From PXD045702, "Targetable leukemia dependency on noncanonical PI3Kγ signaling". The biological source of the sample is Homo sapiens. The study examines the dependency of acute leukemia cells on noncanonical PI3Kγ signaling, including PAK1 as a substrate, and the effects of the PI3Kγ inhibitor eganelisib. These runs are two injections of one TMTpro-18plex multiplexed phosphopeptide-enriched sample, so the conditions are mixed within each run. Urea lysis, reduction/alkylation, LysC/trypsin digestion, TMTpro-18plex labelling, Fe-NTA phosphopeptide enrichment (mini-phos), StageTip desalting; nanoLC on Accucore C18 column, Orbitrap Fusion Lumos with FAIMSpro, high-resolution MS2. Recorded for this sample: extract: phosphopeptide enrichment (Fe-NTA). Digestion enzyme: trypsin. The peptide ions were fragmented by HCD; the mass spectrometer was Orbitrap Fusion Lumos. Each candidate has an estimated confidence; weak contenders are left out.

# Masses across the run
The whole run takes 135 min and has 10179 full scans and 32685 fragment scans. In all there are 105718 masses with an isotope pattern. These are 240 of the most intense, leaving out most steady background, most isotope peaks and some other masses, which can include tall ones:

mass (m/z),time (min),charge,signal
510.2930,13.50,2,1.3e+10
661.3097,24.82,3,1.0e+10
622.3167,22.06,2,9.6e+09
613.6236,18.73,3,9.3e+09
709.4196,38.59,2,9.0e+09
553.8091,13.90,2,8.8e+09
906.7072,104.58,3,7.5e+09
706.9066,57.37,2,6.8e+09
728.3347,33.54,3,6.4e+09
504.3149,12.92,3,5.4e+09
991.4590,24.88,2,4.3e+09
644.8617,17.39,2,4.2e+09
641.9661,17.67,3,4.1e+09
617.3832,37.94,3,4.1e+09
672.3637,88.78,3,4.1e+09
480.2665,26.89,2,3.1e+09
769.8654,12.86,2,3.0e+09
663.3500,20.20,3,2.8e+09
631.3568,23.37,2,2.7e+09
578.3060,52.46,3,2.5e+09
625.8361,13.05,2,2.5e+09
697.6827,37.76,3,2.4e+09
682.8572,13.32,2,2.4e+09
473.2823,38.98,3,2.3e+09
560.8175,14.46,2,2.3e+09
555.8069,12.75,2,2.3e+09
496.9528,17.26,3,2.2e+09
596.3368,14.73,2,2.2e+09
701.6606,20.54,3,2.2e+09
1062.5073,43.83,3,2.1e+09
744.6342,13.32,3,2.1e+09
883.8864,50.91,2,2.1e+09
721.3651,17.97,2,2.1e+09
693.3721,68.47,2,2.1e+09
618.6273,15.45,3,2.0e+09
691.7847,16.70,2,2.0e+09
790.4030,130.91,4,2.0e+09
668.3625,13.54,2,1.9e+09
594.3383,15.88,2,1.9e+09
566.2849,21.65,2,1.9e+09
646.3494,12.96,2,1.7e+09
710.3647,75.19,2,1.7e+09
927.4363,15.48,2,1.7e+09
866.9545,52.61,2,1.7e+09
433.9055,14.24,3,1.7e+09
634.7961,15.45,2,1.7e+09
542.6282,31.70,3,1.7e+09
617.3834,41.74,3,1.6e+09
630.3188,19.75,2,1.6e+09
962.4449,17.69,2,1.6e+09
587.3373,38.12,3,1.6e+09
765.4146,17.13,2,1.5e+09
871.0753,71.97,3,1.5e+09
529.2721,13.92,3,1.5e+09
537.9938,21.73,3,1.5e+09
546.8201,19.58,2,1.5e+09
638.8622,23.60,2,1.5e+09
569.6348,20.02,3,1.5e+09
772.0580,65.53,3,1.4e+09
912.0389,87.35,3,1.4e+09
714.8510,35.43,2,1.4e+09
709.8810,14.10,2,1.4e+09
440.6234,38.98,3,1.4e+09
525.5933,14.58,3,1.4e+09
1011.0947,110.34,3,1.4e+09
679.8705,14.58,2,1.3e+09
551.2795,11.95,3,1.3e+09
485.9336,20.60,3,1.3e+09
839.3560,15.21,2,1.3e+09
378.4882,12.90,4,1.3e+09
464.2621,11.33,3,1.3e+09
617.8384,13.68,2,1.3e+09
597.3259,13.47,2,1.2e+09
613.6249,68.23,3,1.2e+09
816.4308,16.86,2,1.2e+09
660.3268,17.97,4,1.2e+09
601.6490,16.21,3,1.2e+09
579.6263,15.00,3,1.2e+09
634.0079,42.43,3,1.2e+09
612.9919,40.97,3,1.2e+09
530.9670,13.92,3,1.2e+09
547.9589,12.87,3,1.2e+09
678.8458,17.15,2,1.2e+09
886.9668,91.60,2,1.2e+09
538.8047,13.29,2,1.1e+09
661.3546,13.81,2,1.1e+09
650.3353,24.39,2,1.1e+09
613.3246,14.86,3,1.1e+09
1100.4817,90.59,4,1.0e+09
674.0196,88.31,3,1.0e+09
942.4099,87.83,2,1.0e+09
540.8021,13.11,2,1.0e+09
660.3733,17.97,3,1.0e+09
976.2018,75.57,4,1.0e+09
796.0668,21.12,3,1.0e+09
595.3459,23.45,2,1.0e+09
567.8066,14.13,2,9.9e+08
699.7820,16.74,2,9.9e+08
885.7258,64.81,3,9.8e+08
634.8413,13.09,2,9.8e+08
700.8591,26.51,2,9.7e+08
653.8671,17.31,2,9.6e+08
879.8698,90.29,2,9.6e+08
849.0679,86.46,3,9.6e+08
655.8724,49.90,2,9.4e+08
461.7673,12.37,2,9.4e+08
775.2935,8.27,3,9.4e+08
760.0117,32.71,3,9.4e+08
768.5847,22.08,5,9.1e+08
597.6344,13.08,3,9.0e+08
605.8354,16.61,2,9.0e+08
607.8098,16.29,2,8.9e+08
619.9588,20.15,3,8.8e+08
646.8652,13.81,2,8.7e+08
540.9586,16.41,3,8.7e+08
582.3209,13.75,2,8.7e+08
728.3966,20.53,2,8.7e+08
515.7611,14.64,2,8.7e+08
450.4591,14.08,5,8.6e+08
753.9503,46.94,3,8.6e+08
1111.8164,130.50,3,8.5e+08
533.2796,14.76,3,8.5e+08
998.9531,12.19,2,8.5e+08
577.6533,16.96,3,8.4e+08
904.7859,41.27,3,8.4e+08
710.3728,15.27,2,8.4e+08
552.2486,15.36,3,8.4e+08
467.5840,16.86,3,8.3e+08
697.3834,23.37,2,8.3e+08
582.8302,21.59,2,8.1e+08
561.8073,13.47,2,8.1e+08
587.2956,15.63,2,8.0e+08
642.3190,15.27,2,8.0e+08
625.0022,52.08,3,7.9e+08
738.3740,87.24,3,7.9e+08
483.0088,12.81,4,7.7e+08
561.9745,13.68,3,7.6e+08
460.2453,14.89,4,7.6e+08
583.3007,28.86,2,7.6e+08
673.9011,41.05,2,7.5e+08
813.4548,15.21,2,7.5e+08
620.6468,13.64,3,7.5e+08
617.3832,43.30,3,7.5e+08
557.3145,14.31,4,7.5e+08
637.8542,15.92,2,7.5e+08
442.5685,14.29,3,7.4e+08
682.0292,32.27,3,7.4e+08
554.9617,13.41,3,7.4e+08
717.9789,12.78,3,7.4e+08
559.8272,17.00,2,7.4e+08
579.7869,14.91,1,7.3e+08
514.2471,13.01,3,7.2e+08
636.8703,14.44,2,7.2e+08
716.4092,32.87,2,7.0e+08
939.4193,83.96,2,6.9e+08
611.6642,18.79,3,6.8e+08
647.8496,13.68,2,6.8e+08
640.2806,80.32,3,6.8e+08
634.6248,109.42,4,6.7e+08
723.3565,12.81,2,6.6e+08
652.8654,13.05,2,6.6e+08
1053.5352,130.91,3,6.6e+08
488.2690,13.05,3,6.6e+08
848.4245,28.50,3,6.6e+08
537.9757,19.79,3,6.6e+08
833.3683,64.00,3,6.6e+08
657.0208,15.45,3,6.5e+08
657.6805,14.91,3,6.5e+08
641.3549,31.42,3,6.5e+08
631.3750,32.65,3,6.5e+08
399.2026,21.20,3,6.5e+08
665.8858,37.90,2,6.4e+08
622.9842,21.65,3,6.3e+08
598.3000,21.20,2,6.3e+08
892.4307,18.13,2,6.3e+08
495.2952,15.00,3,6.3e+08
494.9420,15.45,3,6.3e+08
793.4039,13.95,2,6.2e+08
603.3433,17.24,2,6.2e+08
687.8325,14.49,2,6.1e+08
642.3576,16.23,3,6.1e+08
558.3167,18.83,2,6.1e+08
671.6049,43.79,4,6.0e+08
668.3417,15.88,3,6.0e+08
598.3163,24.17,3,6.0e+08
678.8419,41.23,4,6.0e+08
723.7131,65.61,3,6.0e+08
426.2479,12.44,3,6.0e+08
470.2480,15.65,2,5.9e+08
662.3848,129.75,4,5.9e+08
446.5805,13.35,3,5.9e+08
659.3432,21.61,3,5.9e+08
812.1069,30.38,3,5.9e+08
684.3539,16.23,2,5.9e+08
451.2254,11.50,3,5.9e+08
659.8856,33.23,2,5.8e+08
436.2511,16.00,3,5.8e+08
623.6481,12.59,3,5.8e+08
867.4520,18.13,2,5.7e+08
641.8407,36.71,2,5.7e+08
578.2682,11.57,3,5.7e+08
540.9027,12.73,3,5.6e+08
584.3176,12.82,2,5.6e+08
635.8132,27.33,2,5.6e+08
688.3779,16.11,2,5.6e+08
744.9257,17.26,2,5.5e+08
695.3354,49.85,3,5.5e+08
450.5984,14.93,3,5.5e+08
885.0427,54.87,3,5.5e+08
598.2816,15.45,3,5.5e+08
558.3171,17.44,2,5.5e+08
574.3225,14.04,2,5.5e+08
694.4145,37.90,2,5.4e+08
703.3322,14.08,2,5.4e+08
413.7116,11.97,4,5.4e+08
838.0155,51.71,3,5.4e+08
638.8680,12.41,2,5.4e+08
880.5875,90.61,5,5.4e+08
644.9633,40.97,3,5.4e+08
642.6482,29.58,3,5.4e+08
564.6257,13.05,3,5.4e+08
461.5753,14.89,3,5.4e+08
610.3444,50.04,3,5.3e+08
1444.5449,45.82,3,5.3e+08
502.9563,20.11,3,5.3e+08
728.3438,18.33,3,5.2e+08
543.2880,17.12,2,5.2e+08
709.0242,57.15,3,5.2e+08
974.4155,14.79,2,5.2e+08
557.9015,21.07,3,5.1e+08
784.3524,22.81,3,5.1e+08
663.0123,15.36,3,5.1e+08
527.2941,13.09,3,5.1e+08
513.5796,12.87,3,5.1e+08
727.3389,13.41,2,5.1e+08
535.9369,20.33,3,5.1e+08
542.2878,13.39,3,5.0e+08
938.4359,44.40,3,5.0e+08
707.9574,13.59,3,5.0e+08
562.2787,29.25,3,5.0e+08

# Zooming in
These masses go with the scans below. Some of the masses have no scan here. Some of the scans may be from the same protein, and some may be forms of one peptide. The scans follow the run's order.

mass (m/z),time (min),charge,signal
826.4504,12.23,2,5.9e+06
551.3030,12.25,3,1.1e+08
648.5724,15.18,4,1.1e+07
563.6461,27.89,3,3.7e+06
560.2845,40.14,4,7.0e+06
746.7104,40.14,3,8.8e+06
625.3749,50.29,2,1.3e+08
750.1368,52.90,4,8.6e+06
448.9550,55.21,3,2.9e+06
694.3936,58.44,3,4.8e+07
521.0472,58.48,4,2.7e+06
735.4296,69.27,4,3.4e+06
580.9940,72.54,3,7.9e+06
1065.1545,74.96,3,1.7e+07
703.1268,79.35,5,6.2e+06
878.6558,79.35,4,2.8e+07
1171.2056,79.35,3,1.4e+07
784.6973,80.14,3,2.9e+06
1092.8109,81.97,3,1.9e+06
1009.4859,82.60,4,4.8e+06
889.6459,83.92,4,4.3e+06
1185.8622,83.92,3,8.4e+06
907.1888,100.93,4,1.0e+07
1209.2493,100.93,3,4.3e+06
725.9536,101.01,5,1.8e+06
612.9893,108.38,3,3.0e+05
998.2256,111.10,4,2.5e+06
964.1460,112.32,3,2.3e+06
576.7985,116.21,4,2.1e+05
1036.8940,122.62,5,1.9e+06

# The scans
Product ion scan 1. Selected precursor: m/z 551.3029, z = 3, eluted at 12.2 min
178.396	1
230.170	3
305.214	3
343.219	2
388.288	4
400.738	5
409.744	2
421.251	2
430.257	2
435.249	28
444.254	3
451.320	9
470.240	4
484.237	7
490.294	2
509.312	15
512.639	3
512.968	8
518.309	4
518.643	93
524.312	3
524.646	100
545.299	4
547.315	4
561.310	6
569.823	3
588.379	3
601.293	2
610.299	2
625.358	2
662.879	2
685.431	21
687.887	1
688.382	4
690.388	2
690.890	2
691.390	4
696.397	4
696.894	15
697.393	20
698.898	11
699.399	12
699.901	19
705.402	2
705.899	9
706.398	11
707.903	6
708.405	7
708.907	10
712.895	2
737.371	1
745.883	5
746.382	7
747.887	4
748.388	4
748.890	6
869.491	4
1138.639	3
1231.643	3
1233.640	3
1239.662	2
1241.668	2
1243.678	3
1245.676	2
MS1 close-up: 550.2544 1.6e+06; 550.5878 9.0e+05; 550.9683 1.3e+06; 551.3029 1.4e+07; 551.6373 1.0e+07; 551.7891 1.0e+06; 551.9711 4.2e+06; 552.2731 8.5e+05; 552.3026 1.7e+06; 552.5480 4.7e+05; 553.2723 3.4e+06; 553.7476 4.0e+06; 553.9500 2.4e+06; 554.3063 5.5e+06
Fragment assignments:
- y1 +K[+304.2071], 451.320
- y2 +H, 588.379
- y3 +P, 685.431
- y3 2+, 343.219
- b2 +[+304.2071]-GQ, 490.294
- b3 +G, 547.315
- b5 2+ +PR, 400.738
- b6 2+ +S[+79.9663], 484.237
- b8 2+ +PH, 601.293
- b6-H3PO4, 869.491
- b6-H3PO4 2+, 435.249
- precursor-H3PO4 3+, 518.643
- precursor-H2O 3+, 545.299
- tag ion, 305.214
Best hit: [+304.2071]-GQGPRS[+79.9663]PHK[+304.2071] - 99%

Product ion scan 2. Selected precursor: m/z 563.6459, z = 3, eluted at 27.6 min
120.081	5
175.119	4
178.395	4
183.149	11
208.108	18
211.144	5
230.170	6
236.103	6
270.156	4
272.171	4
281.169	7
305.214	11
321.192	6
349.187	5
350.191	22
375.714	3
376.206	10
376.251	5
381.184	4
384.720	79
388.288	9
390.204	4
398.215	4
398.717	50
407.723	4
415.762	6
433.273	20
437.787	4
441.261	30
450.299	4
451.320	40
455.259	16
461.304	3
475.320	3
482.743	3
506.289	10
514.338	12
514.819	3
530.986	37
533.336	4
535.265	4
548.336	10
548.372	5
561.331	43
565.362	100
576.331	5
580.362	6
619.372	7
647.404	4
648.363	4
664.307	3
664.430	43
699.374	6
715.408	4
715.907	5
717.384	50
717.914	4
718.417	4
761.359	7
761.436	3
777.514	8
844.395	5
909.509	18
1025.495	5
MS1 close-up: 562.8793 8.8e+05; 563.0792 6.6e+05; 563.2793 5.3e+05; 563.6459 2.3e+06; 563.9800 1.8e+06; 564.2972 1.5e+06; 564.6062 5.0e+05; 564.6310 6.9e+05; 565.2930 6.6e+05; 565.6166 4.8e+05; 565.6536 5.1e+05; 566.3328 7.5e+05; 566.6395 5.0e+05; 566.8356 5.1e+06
Fragment assignments:
- y1 +K[+304.2071], 451.320
- y2 +N, 565.362
- y3 +V, 664.430
- y4 +L, 777.514
- y5 2+ +P, 437.787
- b1 +[+304.2071]-Q, 433.273
- b2 +Q, 561.331
- b3 +S, 648.363
- b6 +S[+79.9663]PL, 1025.495
- y2-NH3, 548.336
- y3-NH3, 647.404
- b4-H3PO4, 717.384
- a2, 533.336
- precursor-H3PO4 3+, 530.986
- int(PL-CO), 183.149
- int(PL), 211.144
- tag ion, 305.214
Best hit: [+304.2071]-QQSS[+79.9663]PLVNK[+304.2071] - 98%

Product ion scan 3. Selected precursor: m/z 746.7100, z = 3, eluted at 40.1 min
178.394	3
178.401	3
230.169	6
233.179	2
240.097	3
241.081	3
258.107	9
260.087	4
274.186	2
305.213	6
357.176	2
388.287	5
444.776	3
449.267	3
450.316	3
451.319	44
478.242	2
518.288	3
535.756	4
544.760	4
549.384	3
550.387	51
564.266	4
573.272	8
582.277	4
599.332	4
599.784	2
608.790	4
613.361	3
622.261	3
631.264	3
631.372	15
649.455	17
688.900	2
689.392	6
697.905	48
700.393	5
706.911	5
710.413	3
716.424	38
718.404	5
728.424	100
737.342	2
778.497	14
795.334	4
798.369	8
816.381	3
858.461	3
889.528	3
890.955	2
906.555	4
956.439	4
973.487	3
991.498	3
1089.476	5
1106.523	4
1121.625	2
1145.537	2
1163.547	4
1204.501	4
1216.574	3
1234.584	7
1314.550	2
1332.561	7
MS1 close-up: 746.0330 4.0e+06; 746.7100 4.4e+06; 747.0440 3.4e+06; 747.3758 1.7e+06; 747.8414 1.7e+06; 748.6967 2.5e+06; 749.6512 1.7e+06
Fragment assignments:
- y1 +K[+304.2071], 451.319
- y2 +V, 550.387
- y3 +V, 649.455
- y4 +E, 778.497
- y5 +Q, 906.555
- b2 +[+304.2071]-GS, 449.267
- b5 +S[+79.9663]LS, 816.381
- b8 +GTD, 1089.476
- b9 +D, 1204.501
- b11 +GA, 1332.561
- y5-NH3, 889.528
- y5-H2O 2+, 444.776
- b3-H3PO4, 518.288
- b4-H3PO4, 631.372
- b5-H3PO4, 718.404
- b5-H2O, 798.369
- b7-H2O, 956.439
- b8-H3PO4, 991.498
- b9-H3PO4, 1106.523
- b10-H3PO4, 1163.547
- b11-H3PO4, 1234.584
- b11-H2O, 1314.550
- int(QEV), 357.176
- tag ion, 305.213
Best hit: [+304.2071]-GSS[+79.9663]LSGTDDGAQEVVK[+304.2071] - 95%

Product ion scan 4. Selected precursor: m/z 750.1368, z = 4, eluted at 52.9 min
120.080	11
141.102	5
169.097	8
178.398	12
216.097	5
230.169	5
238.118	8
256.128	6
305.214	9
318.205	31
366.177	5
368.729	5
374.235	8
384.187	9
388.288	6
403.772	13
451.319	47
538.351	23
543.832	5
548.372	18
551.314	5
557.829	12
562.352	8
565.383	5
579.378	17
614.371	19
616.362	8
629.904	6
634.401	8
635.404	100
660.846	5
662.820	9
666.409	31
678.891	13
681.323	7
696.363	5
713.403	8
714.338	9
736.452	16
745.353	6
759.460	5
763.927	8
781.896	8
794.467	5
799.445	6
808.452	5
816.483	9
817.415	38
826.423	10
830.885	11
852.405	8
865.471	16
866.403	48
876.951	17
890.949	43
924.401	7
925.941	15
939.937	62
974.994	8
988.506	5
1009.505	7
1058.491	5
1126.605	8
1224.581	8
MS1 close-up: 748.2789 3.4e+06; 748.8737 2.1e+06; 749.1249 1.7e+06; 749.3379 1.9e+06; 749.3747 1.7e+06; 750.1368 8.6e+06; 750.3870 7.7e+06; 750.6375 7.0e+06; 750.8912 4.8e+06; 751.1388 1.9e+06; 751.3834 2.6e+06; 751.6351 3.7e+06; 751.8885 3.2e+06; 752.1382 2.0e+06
Fragment assignments:
- y1 +K[+304.2071], 451.319
- y2 +S, 538.351
- y3 +P, 635.404
- y3 2+, 318.205
- y4 +T, 736.452
- y4 2+, 368.729
- b3 +[+304.2071]-S[+79.9663]LE, 714.338
- b8, 1224.581
- b9 2+ +H, 681.323
- b11 2+ +GA, 745.353
- b14 2+ +GGG, 830.885
- b15 2+ +A, 866.403
- b16 2+ +F, 939.937
- y8-H2O 2+, 551.314
- b3-H3PO4, 616.362
- b8-H3PO4, 1126.605
- b10-H3PO4 2+, 660.846
- b11-H3PO4 2+, 696.363
- b14-H3PO4 2+, 781.896
- b15-H3PO4 2+, 817.415
- b16-H3PO4 2+, 890.949
- b18-H3PO4 2+, 974.994
- b19-H2O 2+, 1058.491
- int(PA-CO), 141.102
- int(PA), 169.097
- int(SQ), 216.097
- int(PAS-H2O), 238.118
- int(PAS), 256.128
- int(PASQ), 384.187
- imm. F, 120.080
- tag ion, 305.214
Best hit: [+304.2071]-S[+79.9663]LEPAENVHGAGGGAFPASQTPSK[+304.2071] - 90%

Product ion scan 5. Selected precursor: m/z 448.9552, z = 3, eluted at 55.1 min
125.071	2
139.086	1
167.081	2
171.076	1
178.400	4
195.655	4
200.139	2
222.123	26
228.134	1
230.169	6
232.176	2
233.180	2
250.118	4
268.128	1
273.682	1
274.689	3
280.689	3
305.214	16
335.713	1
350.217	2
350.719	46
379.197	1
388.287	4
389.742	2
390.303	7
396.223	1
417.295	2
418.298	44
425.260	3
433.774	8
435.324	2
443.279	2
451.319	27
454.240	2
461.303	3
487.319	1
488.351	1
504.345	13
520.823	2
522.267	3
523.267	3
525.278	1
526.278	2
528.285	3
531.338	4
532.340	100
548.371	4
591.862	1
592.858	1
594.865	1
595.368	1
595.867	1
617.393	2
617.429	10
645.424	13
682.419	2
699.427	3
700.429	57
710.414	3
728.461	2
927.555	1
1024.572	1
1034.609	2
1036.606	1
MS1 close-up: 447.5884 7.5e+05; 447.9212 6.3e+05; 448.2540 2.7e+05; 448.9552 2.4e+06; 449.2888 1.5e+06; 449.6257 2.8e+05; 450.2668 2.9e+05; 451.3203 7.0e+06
Fragment assignments:
- y1 +K[+304.2071], 451.319
- y2 +P, 548.371
- y2 2+, 274.689
- y3 +P, 645.424
- y7, 927.555
- b1 +[+304.2071]-L, 418.298
- b5, 700.429
- y4-NH3, 699.427
- y4-NH3 2+, 350.217
- b5-H2O, 682.419
- a1, 390.303
- precursor-NH3 3+, 443.279
- tag ion, 305.214
Best hit: [+304.2071]-LGT[-18.0106]AAPPK[+304.2071] - 50% or [+304.2071]-PLQGPPK[+304.2071] - 35%
Another sequence also explains some of the peaks.

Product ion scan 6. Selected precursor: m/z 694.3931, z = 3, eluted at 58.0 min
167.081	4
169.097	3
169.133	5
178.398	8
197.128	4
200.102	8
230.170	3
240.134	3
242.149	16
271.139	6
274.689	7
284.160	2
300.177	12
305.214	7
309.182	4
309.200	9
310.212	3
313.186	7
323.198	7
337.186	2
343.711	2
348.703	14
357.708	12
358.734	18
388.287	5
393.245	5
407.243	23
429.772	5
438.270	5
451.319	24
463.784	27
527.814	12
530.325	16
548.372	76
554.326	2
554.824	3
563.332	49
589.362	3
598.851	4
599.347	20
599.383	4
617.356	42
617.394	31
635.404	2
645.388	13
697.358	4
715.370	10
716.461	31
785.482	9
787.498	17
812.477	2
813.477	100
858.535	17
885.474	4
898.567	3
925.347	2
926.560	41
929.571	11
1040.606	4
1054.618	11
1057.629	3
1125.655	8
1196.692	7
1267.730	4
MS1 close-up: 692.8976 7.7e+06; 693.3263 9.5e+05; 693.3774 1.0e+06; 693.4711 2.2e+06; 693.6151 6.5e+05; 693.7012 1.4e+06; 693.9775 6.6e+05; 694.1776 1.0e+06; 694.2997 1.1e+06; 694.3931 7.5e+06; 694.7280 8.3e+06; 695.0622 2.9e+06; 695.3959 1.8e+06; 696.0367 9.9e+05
Fragment assignments:
- y1 +K[+304.2071], 451.319
- y2 +P, 548.372
- y2 2+, 274.689
- y3 +S[+79.9663], 715.370
- y5 +AV, 885.474
- b2 +[+304.2071]-PQ, 530.325
- b3 +S, 617.356
- b5 +PV, 813.477
- b6 +I, 926.560
- b7 +Q, 1054.618
- b8 +A, 1125.655
- b9 +A, 1196.692
- b10 +A, 1267.730
- y3-H3PO4, 617.394
- y3-H2O, 697.358
- y3-H3PO4 2+, 309.200
- y4-H3PO4, 716.461
- y4-H3PO4 2+, 358.734
- y5-H3PO4, 787.498
- y6-H3PO4, 858.535
- y6-H3PO4 2+, 429.772
- y7-H3PO4, 929.571
- y8-H3PO4, 1057.629
- b3-H2O, 599.347
- a3, 589.362
- a5, 785.482
- a6, 898.567
- int(PV-CO), 169.133
- int(PV), 197.128
- int(QA), 200.102
- int(IQ), 242.149
- int(QAA), 271.139
- int(SPV), 284.160
- int(PVI), 310.212
- int(IQA), 313.186
- int(PVIQ), 438.270
- tag ion, 305.214
Best hit: [+304.2071]-PQSPVIQAAAVS[+79.9663]PK[+304.2071] - 99%

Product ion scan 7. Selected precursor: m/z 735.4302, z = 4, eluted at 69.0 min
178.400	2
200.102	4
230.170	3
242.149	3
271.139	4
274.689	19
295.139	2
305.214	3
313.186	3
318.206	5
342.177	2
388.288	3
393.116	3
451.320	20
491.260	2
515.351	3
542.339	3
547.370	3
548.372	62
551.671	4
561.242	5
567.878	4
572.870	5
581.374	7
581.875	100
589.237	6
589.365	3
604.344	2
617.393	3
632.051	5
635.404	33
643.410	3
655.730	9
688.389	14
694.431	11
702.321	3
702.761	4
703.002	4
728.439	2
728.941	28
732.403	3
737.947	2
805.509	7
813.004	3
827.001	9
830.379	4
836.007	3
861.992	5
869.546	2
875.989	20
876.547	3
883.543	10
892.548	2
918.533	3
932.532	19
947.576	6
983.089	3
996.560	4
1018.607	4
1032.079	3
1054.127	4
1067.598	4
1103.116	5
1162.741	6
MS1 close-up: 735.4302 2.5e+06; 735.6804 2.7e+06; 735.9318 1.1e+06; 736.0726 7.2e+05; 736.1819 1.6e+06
Against scan 6, this peptide measures about 857.53 Da heavier. Shared peaks include that scan's y1, y2 and y2 2+.
Fragment assignments:
- y1 +K[+304.2071], 451.320
- y2 +P, 548.372
- y2 2+, 274.689
- y3 +S, 635.404
- y3 2+, 318.206
- y5 +AV, 805.509
- y6 +A, 876.547
- y7 +A, 947.576
- b2 +[+304.2071]-PI, 515.351
- b3 +Q, 643.410
- b5 +SK[+304.2071], 1162.741
- b5 2+, 581.875
- b7 2+ +PQ, 694.431
- b10 2+ +S[+79.9663]PV, 875.989
- b11 2+ +I, 932.532
- b12 2+ +Q, 996.560
- b13 2+ +A, 1032.079
- b14 2+ +A, 1067.598
- b15 2+ +A, 1103.116
- y3-H2O, 617.393
- b5-H2O 2+, 572.870
- b8-H3PO4 2+, 728.941
- b10-H3PO4 2+, 827.001
- b11-H3PO4 2+, 883.543
- b13-H3PO4 2+, 983.089
- b14-H3PO4 2+, 1018.607
- b15-H3PO4 2+, 1054.127
- int(QA), 200.102
- int(IQ), 242.149
- int(QAA), 271.139
- int(IQA), 313.186
- int(QAAA), 342.177
- int(PQS[+79.9663]), 393.116
- int(PQS[+79.9663]PV), 589.237
- int(PQS[+79.9663]PVI), 702.321
- tag ion, 305.214
Best hit: [+304.2071]-PIQSK[+304.2071]PQS[+79.9663]PVIQAAAVSPK[+304.2071] - 99%

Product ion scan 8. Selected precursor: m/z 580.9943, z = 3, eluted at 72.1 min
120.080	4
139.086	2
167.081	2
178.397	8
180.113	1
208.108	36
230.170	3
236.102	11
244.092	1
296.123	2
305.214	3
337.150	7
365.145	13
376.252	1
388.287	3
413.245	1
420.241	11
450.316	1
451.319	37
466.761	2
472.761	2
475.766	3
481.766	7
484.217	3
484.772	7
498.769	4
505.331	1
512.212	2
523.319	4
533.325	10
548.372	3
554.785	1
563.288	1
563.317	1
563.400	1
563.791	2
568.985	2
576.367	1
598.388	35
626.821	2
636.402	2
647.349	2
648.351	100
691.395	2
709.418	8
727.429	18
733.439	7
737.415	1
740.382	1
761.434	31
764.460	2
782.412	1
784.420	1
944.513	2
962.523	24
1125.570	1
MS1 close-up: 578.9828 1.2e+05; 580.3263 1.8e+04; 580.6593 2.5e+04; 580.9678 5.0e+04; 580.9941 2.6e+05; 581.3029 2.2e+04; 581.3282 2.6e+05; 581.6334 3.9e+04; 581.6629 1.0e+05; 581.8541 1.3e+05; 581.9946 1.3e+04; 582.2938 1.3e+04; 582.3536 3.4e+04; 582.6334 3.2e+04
Fragment assignments:
- y1 +K[+304.2071], 451.319
- y4 2+ +NIM[+15.9949], 413.245
- b1 +[+304.2071]-D, 420.241
- b2 +L, 533.325
- b7-NH3 2+, 563.791
- a2, 505.331
- tag ion, 305.214
Best hit: [+304.2071]-DLM[+15.9949]VHNIM[+15.9949]K[+304.2071] - 35%

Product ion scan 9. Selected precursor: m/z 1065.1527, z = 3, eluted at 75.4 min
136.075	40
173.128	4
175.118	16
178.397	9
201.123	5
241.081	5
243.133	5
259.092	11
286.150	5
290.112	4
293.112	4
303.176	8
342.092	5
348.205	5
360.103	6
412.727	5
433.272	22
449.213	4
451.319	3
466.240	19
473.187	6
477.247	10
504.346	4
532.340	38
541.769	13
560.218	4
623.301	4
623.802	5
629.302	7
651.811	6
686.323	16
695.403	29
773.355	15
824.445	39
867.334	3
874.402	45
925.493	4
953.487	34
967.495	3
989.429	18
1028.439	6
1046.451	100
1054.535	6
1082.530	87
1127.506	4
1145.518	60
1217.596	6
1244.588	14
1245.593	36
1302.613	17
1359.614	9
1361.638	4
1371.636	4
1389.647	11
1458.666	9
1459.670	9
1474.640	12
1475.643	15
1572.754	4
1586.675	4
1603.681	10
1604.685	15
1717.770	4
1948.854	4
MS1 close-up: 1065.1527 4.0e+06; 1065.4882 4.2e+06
Fragment assignments: no assignments
Best hit: no peptide assigned
A peptide near this m/z would explain some peaks: [+304.2071]-QVYEEEYGSSLEDDVVGDTSGYYQR (3+), giving y1 175.118, y2 303.176, y3 466.240, b2 532.340, y4 629.302, y5 686.323, b3 695.403, y6 773.355, b4 824.445, y7 874.402, b5 953.487, y8 989.429, y9 1046.451, b6 1082.530, y10 1145.518, y11 1244.588, b7 1245.593, b8 1302.613, y12 1359.614, b9 1389.647, y13 1474.640, y14 1603.681, b14 1948.854

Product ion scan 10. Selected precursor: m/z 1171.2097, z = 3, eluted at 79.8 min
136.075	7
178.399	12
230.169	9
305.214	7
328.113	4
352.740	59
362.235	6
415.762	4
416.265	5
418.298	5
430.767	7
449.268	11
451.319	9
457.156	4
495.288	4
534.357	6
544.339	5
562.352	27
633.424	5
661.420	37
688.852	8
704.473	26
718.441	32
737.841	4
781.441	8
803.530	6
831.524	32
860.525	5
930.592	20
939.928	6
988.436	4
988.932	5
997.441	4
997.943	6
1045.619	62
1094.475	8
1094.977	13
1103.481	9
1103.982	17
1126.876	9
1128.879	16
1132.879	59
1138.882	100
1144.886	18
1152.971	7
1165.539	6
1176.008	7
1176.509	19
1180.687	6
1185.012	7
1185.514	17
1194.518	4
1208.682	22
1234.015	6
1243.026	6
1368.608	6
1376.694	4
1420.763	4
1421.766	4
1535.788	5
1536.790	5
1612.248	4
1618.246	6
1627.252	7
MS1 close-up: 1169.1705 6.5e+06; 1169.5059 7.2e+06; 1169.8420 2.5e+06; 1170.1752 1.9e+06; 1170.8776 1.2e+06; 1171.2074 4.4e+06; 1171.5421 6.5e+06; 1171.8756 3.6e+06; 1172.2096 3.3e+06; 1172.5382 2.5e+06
Fragment assignments:
- y1 +K[+304.2071], 451.319
- y3 +PR, 704.473
- y3 2+, 352.740
- y9 2+, 737.841
- b1 +[+304.2071]-G, 362.235
- b2 +S, 449.268
- b3 +L, 562.352
- b4 +V, 661.420
- b5 +G, 718.441
- b6 +L, 831.524
- b7 +V, 930.592
- b8 +D, 1045.619
- b9 +Y, 1208.682
- b11 +PD, 1420.763
- b12 +D, 1535.788
- y5-H3PO4, 860.525
- y5-H3PO4 2+, 430.767
- y6-H3PO4 2+, 495.288
- y9-H3PO4, 1376.694
- y9-H3PO4 2+, 688.852
- y13-H3PO4 2+, 939.928
- y14-H3PO4 2+, 997.441
- y16-H3PO4 2+, 1103.481
- y17-H3PO4 2+, 1185.012
- b3-H2O, 544.339
- a3, 534.357
- a4, 633.424
- a6, 803.530
- a9, 1180.687
- precursor-NH3 3+, 1165.539
- int(PDD), 328.113
- int(PDDE), 457.156
- imm. Y, 136.075
- tag ion, 305.214
- y14-H3PO4 2+ isotope, 997.943
- y16-H3PO4 2+ isotope, 1103.982
- y17-H3PO4 2+ isotope, 1185.514
- b11 isotope, 1421.766
- b12 isotope, 1536.790
Best hit: [+304.2071]-GSLVGLVDYPDDEEEDEEEESS[+79.9663]PRK[+304.2071] - 95% or [+304.2071]-GSLVGLVDYPDDEEEDEEEES[+79.9663]SPRK[+304.2071] - 5%
The peaks do not settle the modification site.

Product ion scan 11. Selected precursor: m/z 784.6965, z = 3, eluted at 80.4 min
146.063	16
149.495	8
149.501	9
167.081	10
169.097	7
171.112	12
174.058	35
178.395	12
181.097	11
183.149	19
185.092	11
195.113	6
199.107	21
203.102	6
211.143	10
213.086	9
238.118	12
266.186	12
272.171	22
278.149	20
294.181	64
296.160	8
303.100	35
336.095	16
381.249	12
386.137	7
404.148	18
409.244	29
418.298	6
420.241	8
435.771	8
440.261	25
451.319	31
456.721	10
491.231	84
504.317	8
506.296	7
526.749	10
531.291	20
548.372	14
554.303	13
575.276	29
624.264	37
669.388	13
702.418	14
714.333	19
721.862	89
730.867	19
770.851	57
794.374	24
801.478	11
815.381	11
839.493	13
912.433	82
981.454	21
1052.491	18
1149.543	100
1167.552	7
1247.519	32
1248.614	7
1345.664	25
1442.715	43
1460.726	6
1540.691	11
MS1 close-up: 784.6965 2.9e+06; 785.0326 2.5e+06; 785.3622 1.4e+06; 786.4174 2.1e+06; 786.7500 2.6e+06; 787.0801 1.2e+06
Fragment assignments:
- y2 +PR, 272.171
- y4 +PA, 440.261
- y5 +N, 554.303
- y6 +C[+57.0215], 714.333
- y7 +T, 815.381
- y8 +P, 912.433
- y8 2+, 456.721
- y11 +PAS[+79.9663], 1247.519
- y11 2+, 624.264
- y14 +PPV, 1540.691
- y14 2+, 770.851
- b1 +[+42.0106]-M, 174.058
- b2 +E, 303.100
- b3 +T, 404.148
- y9-H3PO4, 981.454
- y9-H3PO4 2+, 491.231
- y10-H3PO4, 1052.491
- y10-H3PO4 2+, 526.749
- y11-H3PO4, 1149.543
- y11-H3PO4 2+, 575.276
- y12-H3PO4, 1248.614
- y13-H3PO4, 1345.664
- y14-H3PO4, 1442.715
- y14-H3PO4 2+, 721.862
- b3-H2O, 386.137
- b7-H2O, 794.374
- a1, 146.063
- int(PA), 169.097
- int(TP-CO), 171.112
- int(TP-H2O), 181.097
- int(PL-CO), 183.149
- int(PP), 195.113
- int(TP), 199.107
- int(PL), 211.143
- int(PTP-H2O), 278.149
- int(PPV), 294.181
- int(PTP), 296.160
- int(PAS[+79.9663]), 336.095
- int(PTPL), 409.244
- int(PLPPV), 504.317
- int(PTPLP), 506.296
Best hit: [+42.0106]-METPTPLPPVPAS[+79.9663]PTC[+57.0215]NPAPR - 99%

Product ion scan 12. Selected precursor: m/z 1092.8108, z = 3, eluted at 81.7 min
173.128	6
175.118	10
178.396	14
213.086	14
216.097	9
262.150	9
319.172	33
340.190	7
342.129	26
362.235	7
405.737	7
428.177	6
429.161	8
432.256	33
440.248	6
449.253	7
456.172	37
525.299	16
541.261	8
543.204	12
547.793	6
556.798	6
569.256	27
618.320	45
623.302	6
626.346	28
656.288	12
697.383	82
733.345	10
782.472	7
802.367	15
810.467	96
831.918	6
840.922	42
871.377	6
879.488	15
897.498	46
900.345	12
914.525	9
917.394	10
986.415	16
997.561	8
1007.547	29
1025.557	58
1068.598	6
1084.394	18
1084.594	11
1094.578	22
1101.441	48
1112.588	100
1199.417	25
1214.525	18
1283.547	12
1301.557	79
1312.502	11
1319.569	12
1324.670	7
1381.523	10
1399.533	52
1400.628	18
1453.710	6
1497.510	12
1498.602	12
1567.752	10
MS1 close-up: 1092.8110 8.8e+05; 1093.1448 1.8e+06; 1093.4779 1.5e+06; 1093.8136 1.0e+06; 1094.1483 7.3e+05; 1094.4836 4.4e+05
Fragment assignments:
- y1 +R, 175.118
- y2 +S, 262.150
- y3 +G, 319.172
- y4 +L, 432.256
- y6 +GE, 618.320
- y7 +D, 733.345
- y8 +S[+79.9663], 900.345
- y13, 1497.510
- b1 +[+304.2071]-G, 362.235
- b2 +Y, 525.299
- b3 +T, 626.346
- b4 +A, 697.383
- b5 +L, 810.467
- b6 +S, 897.498
- b7 +Q, 1025.557
- b8 +S, 1112.588
- b10 +PD, 1324.670
- b11 +E, 1453.710
- b12 +N, 1567.752
- y8-H3PO4, 802.367
- y9-H3PO4, 917.394
- y10-H3PO4, 1084.394
- y11-H3PO4, 1199.417
- y12-H3PO4, 1312.502
- y13-H3PO4, 1399.533
- y14-H3PO4, 1498.602
- b6-H2O, 879.488
- b7-H2O, 1007.547
- b8-H2O, 1094.578
- a5, 782.472
- a7, 997.561
- a8, 1084.594
- int(PD), 213.086
- int(SQ), 216.097
- int(PDE), 342.129
- int(QSPD), 428.177
- int(SPDE), 429.161
- int(PDEN), 456.172
- int(PDENL), 569.256
Best hit: [+304.2071]-GYTALSQSPDENLVSLDS[+79.9663]DS[+79.9663]DGELGSR - 99%

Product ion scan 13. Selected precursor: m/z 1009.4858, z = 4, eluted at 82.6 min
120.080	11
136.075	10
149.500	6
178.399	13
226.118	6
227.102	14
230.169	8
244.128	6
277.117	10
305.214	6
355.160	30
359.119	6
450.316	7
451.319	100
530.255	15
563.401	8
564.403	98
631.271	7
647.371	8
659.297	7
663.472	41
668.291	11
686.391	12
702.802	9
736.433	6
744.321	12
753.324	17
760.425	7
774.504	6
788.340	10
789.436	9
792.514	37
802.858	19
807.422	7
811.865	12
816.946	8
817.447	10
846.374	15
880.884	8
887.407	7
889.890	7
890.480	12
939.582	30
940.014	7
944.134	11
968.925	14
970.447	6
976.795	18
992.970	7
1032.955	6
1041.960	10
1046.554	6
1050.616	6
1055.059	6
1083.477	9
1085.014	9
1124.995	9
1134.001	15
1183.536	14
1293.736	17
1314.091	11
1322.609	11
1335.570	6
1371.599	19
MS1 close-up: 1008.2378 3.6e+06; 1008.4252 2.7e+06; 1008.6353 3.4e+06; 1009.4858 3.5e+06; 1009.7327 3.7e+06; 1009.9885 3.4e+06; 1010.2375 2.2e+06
Fragment assignments:
- y1 +K[+304.2071], 451.319
- y2 +I, 564.403
- y3 +V, 663.472
- y4 +E, 792.514
- y5 +F, 939.582
- y8 +PEQ, 1293.736
- y8 2+, 647.371
- b3 +[+304.2071]-RC[+57.0215]S[+79.9663], 788.340
- b4 +V, 887.407
- b8, 1335.570
- b8 2+, 668.291
- b11 2+ +STV, 811.865
- b16 2+, 1041.960
- b21 2+, 1314.091
- b22 2+ +D, 1371.599
- y4-H2O, 774.504
- y6-NH3, 1050.616
- b4-H3PO4, 789.436
- b5-H3PO4, 890.480
- b5-H2O, 970.447
- b9-H2O 2+, 702.802
- b10-H2O 2+, 753.324
- b11-H2O 2+, 802.858
- b12-H2O 2+, 846.374
- b13-H2O 2+, 889.890
- b15-H2O 2+, 968.925
- b16-H3PO4 2+, 992.970
- b16-H2O 2+, 1032.955
- b17-H2O 2+, 1083.477
- b18-H2O 2+, 1134.001
- b19-H2O 2+, 1183.536
- b22-H3PO4 2+, 1322.609
- int(PE), 227.102
- int(FE), 277.117
- int(PEQ), 355.160
- int(QDD), 359.119
- int(PEQFE), 631.271
- imm. F, 120.080
- tag ion, 305.214
Best hit: [+304.2071]-RC[+57.0215]S[+79.9663]VTSMESTVSSGTQTTVQDDPEQFEVIK[+304.2071] - 80% or [+304.2071]-RC[+57.0215]SVTS[+79.9663]MESTVSSGTQTTVQDDPEQFEVIK[+304.2071] - 5%
The peaks do not settle the modification site.

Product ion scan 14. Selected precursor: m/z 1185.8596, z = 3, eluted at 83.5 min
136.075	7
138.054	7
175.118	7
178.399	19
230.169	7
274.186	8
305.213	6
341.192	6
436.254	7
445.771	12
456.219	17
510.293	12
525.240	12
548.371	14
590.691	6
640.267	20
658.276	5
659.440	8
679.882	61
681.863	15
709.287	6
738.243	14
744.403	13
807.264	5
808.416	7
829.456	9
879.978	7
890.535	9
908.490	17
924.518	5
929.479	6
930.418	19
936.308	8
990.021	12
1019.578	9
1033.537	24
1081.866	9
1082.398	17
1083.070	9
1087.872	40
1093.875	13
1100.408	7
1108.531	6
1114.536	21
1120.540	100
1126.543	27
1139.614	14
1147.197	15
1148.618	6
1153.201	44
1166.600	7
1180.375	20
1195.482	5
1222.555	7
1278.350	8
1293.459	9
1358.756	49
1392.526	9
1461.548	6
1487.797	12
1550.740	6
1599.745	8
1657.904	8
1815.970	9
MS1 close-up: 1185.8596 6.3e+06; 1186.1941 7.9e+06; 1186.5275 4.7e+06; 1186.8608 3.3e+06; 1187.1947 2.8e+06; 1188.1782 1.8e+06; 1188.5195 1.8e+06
Fragment assignments:
- y2 +PK[+304.2071], 548.371
- y5 +GER, 890.535
- y5 2+, 445.771
- y6 +E, 1019.578
- y6 2+, 510.293
- y7 +E, 1148.618
- y9 +PL, 1358.756
- y9 2+, 679.882
- y10 +E, 1487.797
- y10 2+, 744.403
- y12 +GL, 1657.904
- y12 2+, 829.456
- y13 2+ +T, 879.978
- y14 +G, 1815.970
- y14 2+, 908.490
- y15 2+ +Y, 990.021
- y16 2+ +S, 1033.537
- y17 2+ +V, 1083.070
- y18 2+ +L, 1139.614
- b3 +[+42.0106]-AAR, 341.192
- b4 +D, 456.219
- b6 +S[+79.9663]D, 738.243
- b10, 1278.350
- b5-H3PO4, 525.240
- b6-H3PO4, 640.267
- b7-H3PO4, 807.264
- b8-H3PO4, 936.308
- b10-H3PO4, 1180.375
- b10-H3PO4 2+, 590.691
- b11-H3PO4, 1293.459
- b12-H3PO4, 1392.526
- b21-H2O 2+, 1195.482
- precursor-H3PO4 3+, 1153.201
- imm. Y, 136.075
- tag ion, 305.213
Best hit: [+42.0106]-AARDS[+79.9663]DS[+79.9663]EEDLVSYGTGLEPLEEGERPK[+304.2071] - 99%

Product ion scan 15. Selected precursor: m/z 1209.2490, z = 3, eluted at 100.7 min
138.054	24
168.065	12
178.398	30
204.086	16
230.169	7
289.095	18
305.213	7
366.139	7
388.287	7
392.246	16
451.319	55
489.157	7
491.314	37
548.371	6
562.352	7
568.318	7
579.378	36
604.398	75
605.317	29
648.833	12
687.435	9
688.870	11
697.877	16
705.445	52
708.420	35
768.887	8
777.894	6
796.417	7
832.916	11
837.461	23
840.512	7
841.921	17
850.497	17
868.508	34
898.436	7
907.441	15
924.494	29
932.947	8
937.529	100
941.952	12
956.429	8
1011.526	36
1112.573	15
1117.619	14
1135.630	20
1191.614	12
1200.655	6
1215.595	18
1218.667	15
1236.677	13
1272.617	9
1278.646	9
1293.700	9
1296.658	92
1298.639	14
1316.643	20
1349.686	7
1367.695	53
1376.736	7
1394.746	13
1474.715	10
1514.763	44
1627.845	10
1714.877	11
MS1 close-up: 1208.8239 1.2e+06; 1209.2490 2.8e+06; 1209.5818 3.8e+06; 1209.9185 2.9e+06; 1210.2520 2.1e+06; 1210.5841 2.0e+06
Fragment assignments:
- y1 +K[+304.2071], 451.319
- y2 +Q, 579.378
- y3 +E, 708.420
- y4 +E, 837.461
- y5 +S, 924.494
- y6 +S, 1011.526
- y7 +T, 1112.573
- y8 2+ +P, 605.317
- y9 +S, 1296.658
- y9 2+, 648.833
- y10 +A, 1367.695
- y11 +F, 1514.763
- y12 +L, 1627.845
- y13 +S, 1714.877
- b1 +[+304.2071]-S, 392.246
- b2 +V, 491.314
- b3 +I, 604.398
- b4 +T, 705.445
- b5 +Y, 868.508
- y2-NH3, 562.352
- y8-H2O, 1191.614
- y9-H2O, 1278.646
- y10-H2O, 1349.686
- b4-H2O, 687.435
- b5-H2O, 850.497
- b6-H3PO4, 937.529
- b8-H3PO4, 1135.630
- b8-H2O, 1215.595
- b9-H3PO4, 1236.677
- b9-H2O, 1316.643
- b10-H3PO4, 1293.700
- b11-H3PO4, 1394.746
- b11-H2O, 1474.715
- a5, 840.512
- int(C[+57.0215]Q), 289.095
- tag ion, 305.213
Best hit: [+304.2071]-SVITYS[+79.9663]PTTGTC[+57.0215]QMSLFASPTSSEEQK[+304.2071] - 99%

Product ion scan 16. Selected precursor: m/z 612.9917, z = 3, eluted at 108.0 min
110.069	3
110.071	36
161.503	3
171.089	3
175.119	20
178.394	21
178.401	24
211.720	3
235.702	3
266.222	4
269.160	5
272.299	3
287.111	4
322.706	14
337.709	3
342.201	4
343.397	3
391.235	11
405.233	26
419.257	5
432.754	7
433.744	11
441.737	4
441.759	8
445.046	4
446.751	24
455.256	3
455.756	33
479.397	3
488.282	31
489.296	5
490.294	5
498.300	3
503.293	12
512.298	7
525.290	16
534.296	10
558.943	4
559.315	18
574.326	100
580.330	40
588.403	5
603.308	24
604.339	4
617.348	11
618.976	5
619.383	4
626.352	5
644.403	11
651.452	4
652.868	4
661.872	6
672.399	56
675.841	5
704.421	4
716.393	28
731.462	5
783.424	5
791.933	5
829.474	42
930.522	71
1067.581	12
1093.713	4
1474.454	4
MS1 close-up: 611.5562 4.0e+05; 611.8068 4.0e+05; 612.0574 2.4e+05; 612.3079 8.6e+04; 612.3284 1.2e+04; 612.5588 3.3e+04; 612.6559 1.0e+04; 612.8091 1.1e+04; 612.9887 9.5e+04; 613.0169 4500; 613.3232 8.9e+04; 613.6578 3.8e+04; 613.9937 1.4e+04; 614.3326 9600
Fragment assignments:
- y1 +R, 175.119
- y4 +ALE, 488.282
- y5 +D, 603.308
- y6 +L, 716.393
- y7 +L, 829.474
- y8 +T, 930.522
- y9 +H, 1067.581
- y9 2+, 534.296
- b1 +[+304.2071]-N, 419.257
- b2 +A, 490.294
- y9-H2O 2+, 525.290
- b3-H3PO4, 559.315
- b4-H3PO4, 672.399
- b5-H3PO4 2+, 405.233
- b6-H3PO4 2+, 455.756
- b7-H3PO4 2+, 512.298
- b9-H3PO4 2+, 626.352
- b10-H3PO4 2+, 661.872
- precursor-H3PO4 3+, 580.330
- int(LLD), 342.201
- imm. H, 110.071
Best hit: [+304.2071]-NAS[+79.9663]IHTLLDALER - 99%

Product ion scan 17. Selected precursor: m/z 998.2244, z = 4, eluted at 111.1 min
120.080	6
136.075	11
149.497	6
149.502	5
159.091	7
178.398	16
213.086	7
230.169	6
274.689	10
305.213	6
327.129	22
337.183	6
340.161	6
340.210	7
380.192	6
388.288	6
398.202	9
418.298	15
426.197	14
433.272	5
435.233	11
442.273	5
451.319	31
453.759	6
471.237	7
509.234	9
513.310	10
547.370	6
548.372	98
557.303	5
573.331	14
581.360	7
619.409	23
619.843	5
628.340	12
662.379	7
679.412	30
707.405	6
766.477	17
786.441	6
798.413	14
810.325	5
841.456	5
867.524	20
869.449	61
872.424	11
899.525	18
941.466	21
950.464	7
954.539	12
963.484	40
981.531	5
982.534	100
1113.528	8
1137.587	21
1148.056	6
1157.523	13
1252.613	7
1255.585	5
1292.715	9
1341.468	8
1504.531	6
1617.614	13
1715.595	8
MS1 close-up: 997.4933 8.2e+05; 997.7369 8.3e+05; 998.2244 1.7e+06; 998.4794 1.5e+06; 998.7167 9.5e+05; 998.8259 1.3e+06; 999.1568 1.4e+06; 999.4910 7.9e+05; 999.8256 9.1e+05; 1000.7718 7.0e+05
Fragment assignments:
- y1 +K[+304.2071], 451.319
- y2 +P, 548.372
- y2 2+, 274.689
- y3 +A, 619.409
- y4 +F, 766.477
- y5 +T, 867.524
- y9, 1292.715
- b1 +[+304.2071]-I, 418.298
- b2 +Y, 581.360
- b4 +GC[+57.0215], 798.413
- b5 +A, 869.449
- b6 +L, 982.534
- a5, 841.456
- a6, 954.539
- int(PD), 213.086
- int(PDN), 327.129
- int(PDNV), 426.197
- imm. F, 120.080
- imm. Y, 136.075
- tag ion, 305.213
Best hit: [+304.2071]-IYGC[+57.0215]ALPPGS[+79.9663]SEGSEGEDDDYLPDNVTFAPK[+304.2071] at M+1 - 30% or [+304.2071]-IYGC[+57.0215]ALPPGSS[+79.9663]EGSEGEDDDYLPDNVTFAPK[+304.2071] at M+1 - 30% or [+304.2071]-IYGC[+57.0215]ALPPGSSEGS[+79.9663]EGEDDDYLPDNVTFAPK[+304.2071] at M+1 - 25%
The peaks do not settle the modification site.

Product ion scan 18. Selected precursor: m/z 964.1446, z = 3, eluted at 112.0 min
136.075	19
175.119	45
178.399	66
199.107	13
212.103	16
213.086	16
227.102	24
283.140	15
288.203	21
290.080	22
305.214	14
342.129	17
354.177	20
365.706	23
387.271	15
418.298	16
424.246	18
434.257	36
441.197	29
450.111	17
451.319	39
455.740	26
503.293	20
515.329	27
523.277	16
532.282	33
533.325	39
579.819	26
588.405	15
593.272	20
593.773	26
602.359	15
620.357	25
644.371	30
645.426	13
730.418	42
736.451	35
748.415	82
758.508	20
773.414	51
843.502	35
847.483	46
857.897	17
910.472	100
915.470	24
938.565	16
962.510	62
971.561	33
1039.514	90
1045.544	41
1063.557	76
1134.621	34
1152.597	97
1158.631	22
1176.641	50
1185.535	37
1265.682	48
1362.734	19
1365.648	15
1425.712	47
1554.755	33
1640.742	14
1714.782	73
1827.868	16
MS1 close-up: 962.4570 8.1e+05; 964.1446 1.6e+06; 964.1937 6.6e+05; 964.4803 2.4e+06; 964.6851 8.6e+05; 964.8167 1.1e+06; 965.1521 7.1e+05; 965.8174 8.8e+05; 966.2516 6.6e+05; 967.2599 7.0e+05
Fragment assignments:
- y1 +R, 175.119
- y2 +L, 288.203
- y3 +V, 387.271
- y4 +Q, 515.329
- y5 +E, 644.371
- y6 +E, 773.414
- y7 +H, 910.472
- y7 2+, 455.740
- y8 +E, 1039.514
- y9 +L, 1152.597
- y10 +L, 1265.682
- y11 +C[+57.0215], 1425.712
- y12 +E, 1554.755
- y13 +C[+57.0215], 1714.782
- y13 2+, 857.897
- y14 +I, 1827.868
- b1 +[+304.2071]-E, 434.257
- b2 +V, 533.325
- b3 +S, 620.357
- b4 +Q, 748.415
- b5 +V, 847.483
- b6 +D, 962.510
- b7 +T, 1063.557
- b8 +I, 1176.641
- b7-H2O, 1045.544
- b8-H2O, 1158.631
- int(C[+57.0215]E), 290.080
- int(C[+57.0215]EC[+57.0215]), 450.111
- tag ion, 305.214
Best hit: [+304.2071]-EVSQVDTIC[+57.0215]EC[+57.0215]LLEHEEQVLR - 99%

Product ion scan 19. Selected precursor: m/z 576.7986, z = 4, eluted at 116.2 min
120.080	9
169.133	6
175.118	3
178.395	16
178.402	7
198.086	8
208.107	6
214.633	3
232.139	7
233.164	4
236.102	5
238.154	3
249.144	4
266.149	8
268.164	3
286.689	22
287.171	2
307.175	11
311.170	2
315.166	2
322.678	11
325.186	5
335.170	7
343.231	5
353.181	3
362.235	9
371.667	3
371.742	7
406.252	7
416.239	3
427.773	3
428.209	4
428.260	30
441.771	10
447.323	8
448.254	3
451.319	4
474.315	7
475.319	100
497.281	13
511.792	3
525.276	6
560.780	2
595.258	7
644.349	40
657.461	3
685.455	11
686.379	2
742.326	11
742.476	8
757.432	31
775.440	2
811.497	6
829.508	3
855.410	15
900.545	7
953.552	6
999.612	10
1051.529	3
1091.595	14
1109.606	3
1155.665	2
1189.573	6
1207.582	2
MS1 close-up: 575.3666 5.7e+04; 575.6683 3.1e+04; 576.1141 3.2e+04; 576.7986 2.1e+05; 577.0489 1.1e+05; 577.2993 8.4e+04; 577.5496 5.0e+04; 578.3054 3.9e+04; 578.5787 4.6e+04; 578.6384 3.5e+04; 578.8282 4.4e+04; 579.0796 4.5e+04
Fragment assignments:
- y1 +R, 175.118
- y2 +G, 232.139
- y4 +PV, 428.260
- y4 2+, 214.633
- y5 +S[+79.9663], 595.258
- y6 +F, 742.326
- y6 2+, 371.667
- y7 +L, 855.410
- y7 2+, 428.209
- y9 +PV, 1051.529
- b1 +[+304.2071]-G, 362.235
- b2 +L, 475.319
- b4 +PL, 685.455
- b5 +G, 742.476
- b6 +S, 829.508
- b7 +A, 900.545
- b8 +V, 999.612
- y5-H3PO4, 497.281
- y5-H3PO4 2+, 249.144
- y6-H3PO4, 644.349
- y6-H3PO4 2+, 322.678
- y7-H3PO4, 757.432
- y9-H3PO4, 953.552
- y10-H3PO4 2+, 560.780
- y11-H3PO4, 1207.582
- b6-H2O, 811.497
- b10-H3PO4, 1155.665
- a2, 447.323
- a4, 657.461
- int(PLG), 268.164
- int(GSAV), 315.166
- imm. F, 120.080
Best hit: [+304.2071]-GLPLGSAVSS[+79.9663]PVLFS[+79.9663]PVGR - 95%

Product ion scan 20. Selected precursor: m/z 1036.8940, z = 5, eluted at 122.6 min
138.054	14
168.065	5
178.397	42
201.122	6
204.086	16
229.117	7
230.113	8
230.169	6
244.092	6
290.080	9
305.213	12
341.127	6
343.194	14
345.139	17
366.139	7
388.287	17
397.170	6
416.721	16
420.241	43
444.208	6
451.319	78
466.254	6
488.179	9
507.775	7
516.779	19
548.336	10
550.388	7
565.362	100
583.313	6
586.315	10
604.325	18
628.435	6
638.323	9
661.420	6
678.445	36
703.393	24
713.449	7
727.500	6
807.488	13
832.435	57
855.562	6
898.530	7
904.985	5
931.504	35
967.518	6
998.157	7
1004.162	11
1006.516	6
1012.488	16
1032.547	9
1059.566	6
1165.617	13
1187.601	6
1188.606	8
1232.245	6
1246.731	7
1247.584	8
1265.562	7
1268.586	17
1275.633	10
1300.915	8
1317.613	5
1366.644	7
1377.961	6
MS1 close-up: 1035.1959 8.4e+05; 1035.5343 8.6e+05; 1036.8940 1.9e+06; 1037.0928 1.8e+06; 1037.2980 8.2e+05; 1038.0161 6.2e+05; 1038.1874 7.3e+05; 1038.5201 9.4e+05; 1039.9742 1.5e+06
Fragment assignments:
- y1 +K[+304.2071], 451.319
- y2 +N, 565.362
- y3 +L, 678.445
- y4 +E, 807.488
- y5 +C[+57.0215], 967.518
- y7 +PT, 1165.617
- y7 2+, 583.313
- b1 +[+304.2071]-D, 420.241
- b3 +PS, 604.325
- b4 +V, 703.393
- b5 +E, 832.435
- b6 +V, 931.504
- b7 +T, 1032.547
- b9 +QD, 1275.633
- b30 3+, 1300.915
- y2-NH3, 548.336
- y3-NH3, 661.420
- b20-H3PO4 2+, 1317.613
- int(VT), 201.122
- int(VE), 229.117
- int(TQ), 230.113
- int(QD), 244.092
- int(C[+57.0215]E), 290.080
- int(TQD), 345.139
- int(VTQD), 444.208
- int(PTC[+57.0215]E), 488.179
- tag ion, 305.213
Best hit: [+304.2071]-DPSVEVTQDLIDES[+79.9663]EEERFEEM[+15.9949]PETSHLIDLPTC[+57.0215]ELNK[+304.2071] at M+2 - 50% or [+304.2071]-DPSVEVTQDLIDESEEERFEEM[+15.9949]PETS[+79.9663]HLIDLPTC[+57.0215]ELNK[+304.2071] at M+2 - 25% or [+304.2071]-DPSVEVTQDLIDESEEERFEEM[+15.9949]PET[+79.9663]SHLIDLPTC[+57.0215]ELNK[+304.2071] at M+2 - 10%
The peaks do not settle the modification site.

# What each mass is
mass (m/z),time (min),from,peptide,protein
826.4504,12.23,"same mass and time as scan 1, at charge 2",[+304.2071]-GQGPRS[+79.9663]PHK[+304.2071],NOP9
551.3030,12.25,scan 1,[+304.2071]-GQGPRS[+79.9663]PHK[+304.2071],NOP9
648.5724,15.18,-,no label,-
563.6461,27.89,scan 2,[+304.2071]-QQSS[+79.9663]PLVNK[+304.2071],GPATCH1
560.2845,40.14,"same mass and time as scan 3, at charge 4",[+304.2071]-GSS[+79.9663]LSGTDDGAQEVVK[+304.2071],ARFGEF2
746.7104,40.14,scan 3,[+304.2071]-GSS[+79.9663]LSGTDDGAQEVVK[+304.2071],ARFGEF2
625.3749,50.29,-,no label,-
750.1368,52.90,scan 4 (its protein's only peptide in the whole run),[+304.2071]-S[+79.9663]LEPAENVHGAGGGAFPASQTPSK[+304.2071],SRC (rests on one peptide)
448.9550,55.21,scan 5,[+304.2071]-LGT[-18.0106]AAPPK[+304.2071] (uncertain),"ARFGEF2, if the peptide is right"
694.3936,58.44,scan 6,[+304.2071]-PQSPVIQAAAVS[+79.9663]PK[+304.2071],ARFGEF2
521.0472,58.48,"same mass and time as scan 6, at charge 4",[+304.2071]-PQSPVIQAAAVS[+79.9663]PK[+304.2071],ARFGEF2
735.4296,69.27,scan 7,[+304.2071]-PIQSK[+304.2071]PQS[+79.9663]PVIQAAAVSPK[+304.2071],ARFGEF2
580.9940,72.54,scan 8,[+304.2071]-DLM[+15.9949]VHNIM[+15.9949]K[+304.2071] (only a guess),"NOP9, if the peptide is right"
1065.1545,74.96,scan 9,no label,-
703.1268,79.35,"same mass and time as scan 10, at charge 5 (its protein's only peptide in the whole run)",[+304.2071]-GSLVGLVDYPDDEEEDEEEESS[+79.9663]PRK[+304.2071] (site uncertain),PPP4R3B (rests on one peptide)
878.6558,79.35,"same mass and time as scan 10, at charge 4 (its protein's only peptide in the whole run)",[+304.2071]-GSLVGLVDYPDDEEEDEEEESS[+79.9663]PRK[+304.2071] (site uncertain),PPP4R3B (rests on one peptide)
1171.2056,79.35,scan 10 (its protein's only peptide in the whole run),[+304.2071]-GSLVGLVDYPDDEEEDEEEESS[+79.9663]PRK[+304.2071] (site uncertain),PPP4R3B (rests on one peptide)
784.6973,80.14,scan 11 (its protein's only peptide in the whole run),[+42.0106]-METPTPLPPVPAS[+79.9663]PTC[+57.0215]NPAPR,ZBTB9 (rests on one peptide)
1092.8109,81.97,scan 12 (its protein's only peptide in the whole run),[+304.2071]-GYTALSQSPDENLVSLDS[+79.9663]DS[+79.9663]DGELGSR,FAM219B (rests on one peptide)
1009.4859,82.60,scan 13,[+304.2071]-RC[+57.0215]S[+79.9663]VTSMESTVSSGTQTTVQDDPEQFEVIK[+304.2071] (site uncertain),ARFGEF2
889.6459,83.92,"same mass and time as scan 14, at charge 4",[+42.0106]-AARDS[+79.9663]DS[+79.9663]EEDLVSYGTGLEPLEEGERPK[+304.2071],GPATCH1
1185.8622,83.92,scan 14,[+42.0106]-AARDS[+79.9663]DS[+79.9663]EEDLVSYGTGLEPLEEGERPK[+304.2071],GPATCH1
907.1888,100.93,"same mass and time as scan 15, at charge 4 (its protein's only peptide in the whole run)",[+304.2071]-SVITYS[+79.9663]PTTGTC[+57.0215]QMSLFASPTSSEEQK[+304.2071],ITGB3BP (rests on one peptide)
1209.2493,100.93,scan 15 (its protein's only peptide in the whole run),[+304.2071]-SVITYS[+79.9663]PTTGTC[+57.0215]QMSLFASPTSSEEQK[+304.2071],ITGB3BP (rests on one peptide)
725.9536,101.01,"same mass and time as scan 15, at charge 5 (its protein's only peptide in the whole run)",[+304.2071]-SVITYS[+79.9663]PTTGTC[+57.0215]QMSLFASPTSSEEQK[+304.2071],ITGB3BP (rests on one peptide)
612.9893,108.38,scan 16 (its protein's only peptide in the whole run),[+304.2071]-NAS[+79.9663]IHTLLDALER,TNFRSF10A (rests on one peptide)
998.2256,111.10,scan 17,[+304.2071]-IYGC[+57.0215]ALPPGS[+79.9663]SEGSEGEDDDYLPDNVTFAPK[+304.2071] at M+1 (site uncertain),GPATCH1
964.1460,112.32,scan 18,[+304.2071]-EVSQVDTIC[+57.0215]EC[+57.0215]LLEHEEQVLR,NUP133
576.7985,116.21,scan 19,[+304.2071]-GLPLGSAVSS[+79.9663]PVLFS[+79.9663]PVGR,NUP133
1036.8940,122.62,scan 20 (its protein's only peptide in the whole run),[+304.2071]-DPSVEVTQDLIDES[+79.9663]EEERFEEM[+15.9949]PETSHLIDLPTC[+57.0215]ELNK[+304.2071] at M+2 (site uncertain),PPP4R3B (rests on one peptide)

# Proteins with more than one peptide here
- Scans 2, 14 and 17: 3 peptides of G patch domain-containing protein 1 (GPATCH1, Q9BRR8). These scans cover residues 2-29, 190-220 and 712-720 of its 931 residues.
- Scans 3, 6, 7 and 13: 4 peptides of Brefeldin A-inhibited guanine nucleotide-exchange protein 2 (ARFGEF2, Q9Y6D5). These scans cover residues 211-229, 275-290 and 612-641 of its 1785 residues. Scan 5 may belong here too.
- Scans 10 and 20: 2 peptides of Serine/threonine-protein phosphatase 4 regulatory subunit 3B (PPP4R3B, Q5MIZ7). These scans cover residues 104-141 and 819-843 of its 849 residues.
- Scans 18 and 19: 2 peptides of Nuclear pore complex protein Nup133 (NUP133, Q8WUM0). These scans cover residues 36-54 and 692-712 of its 1156 residues.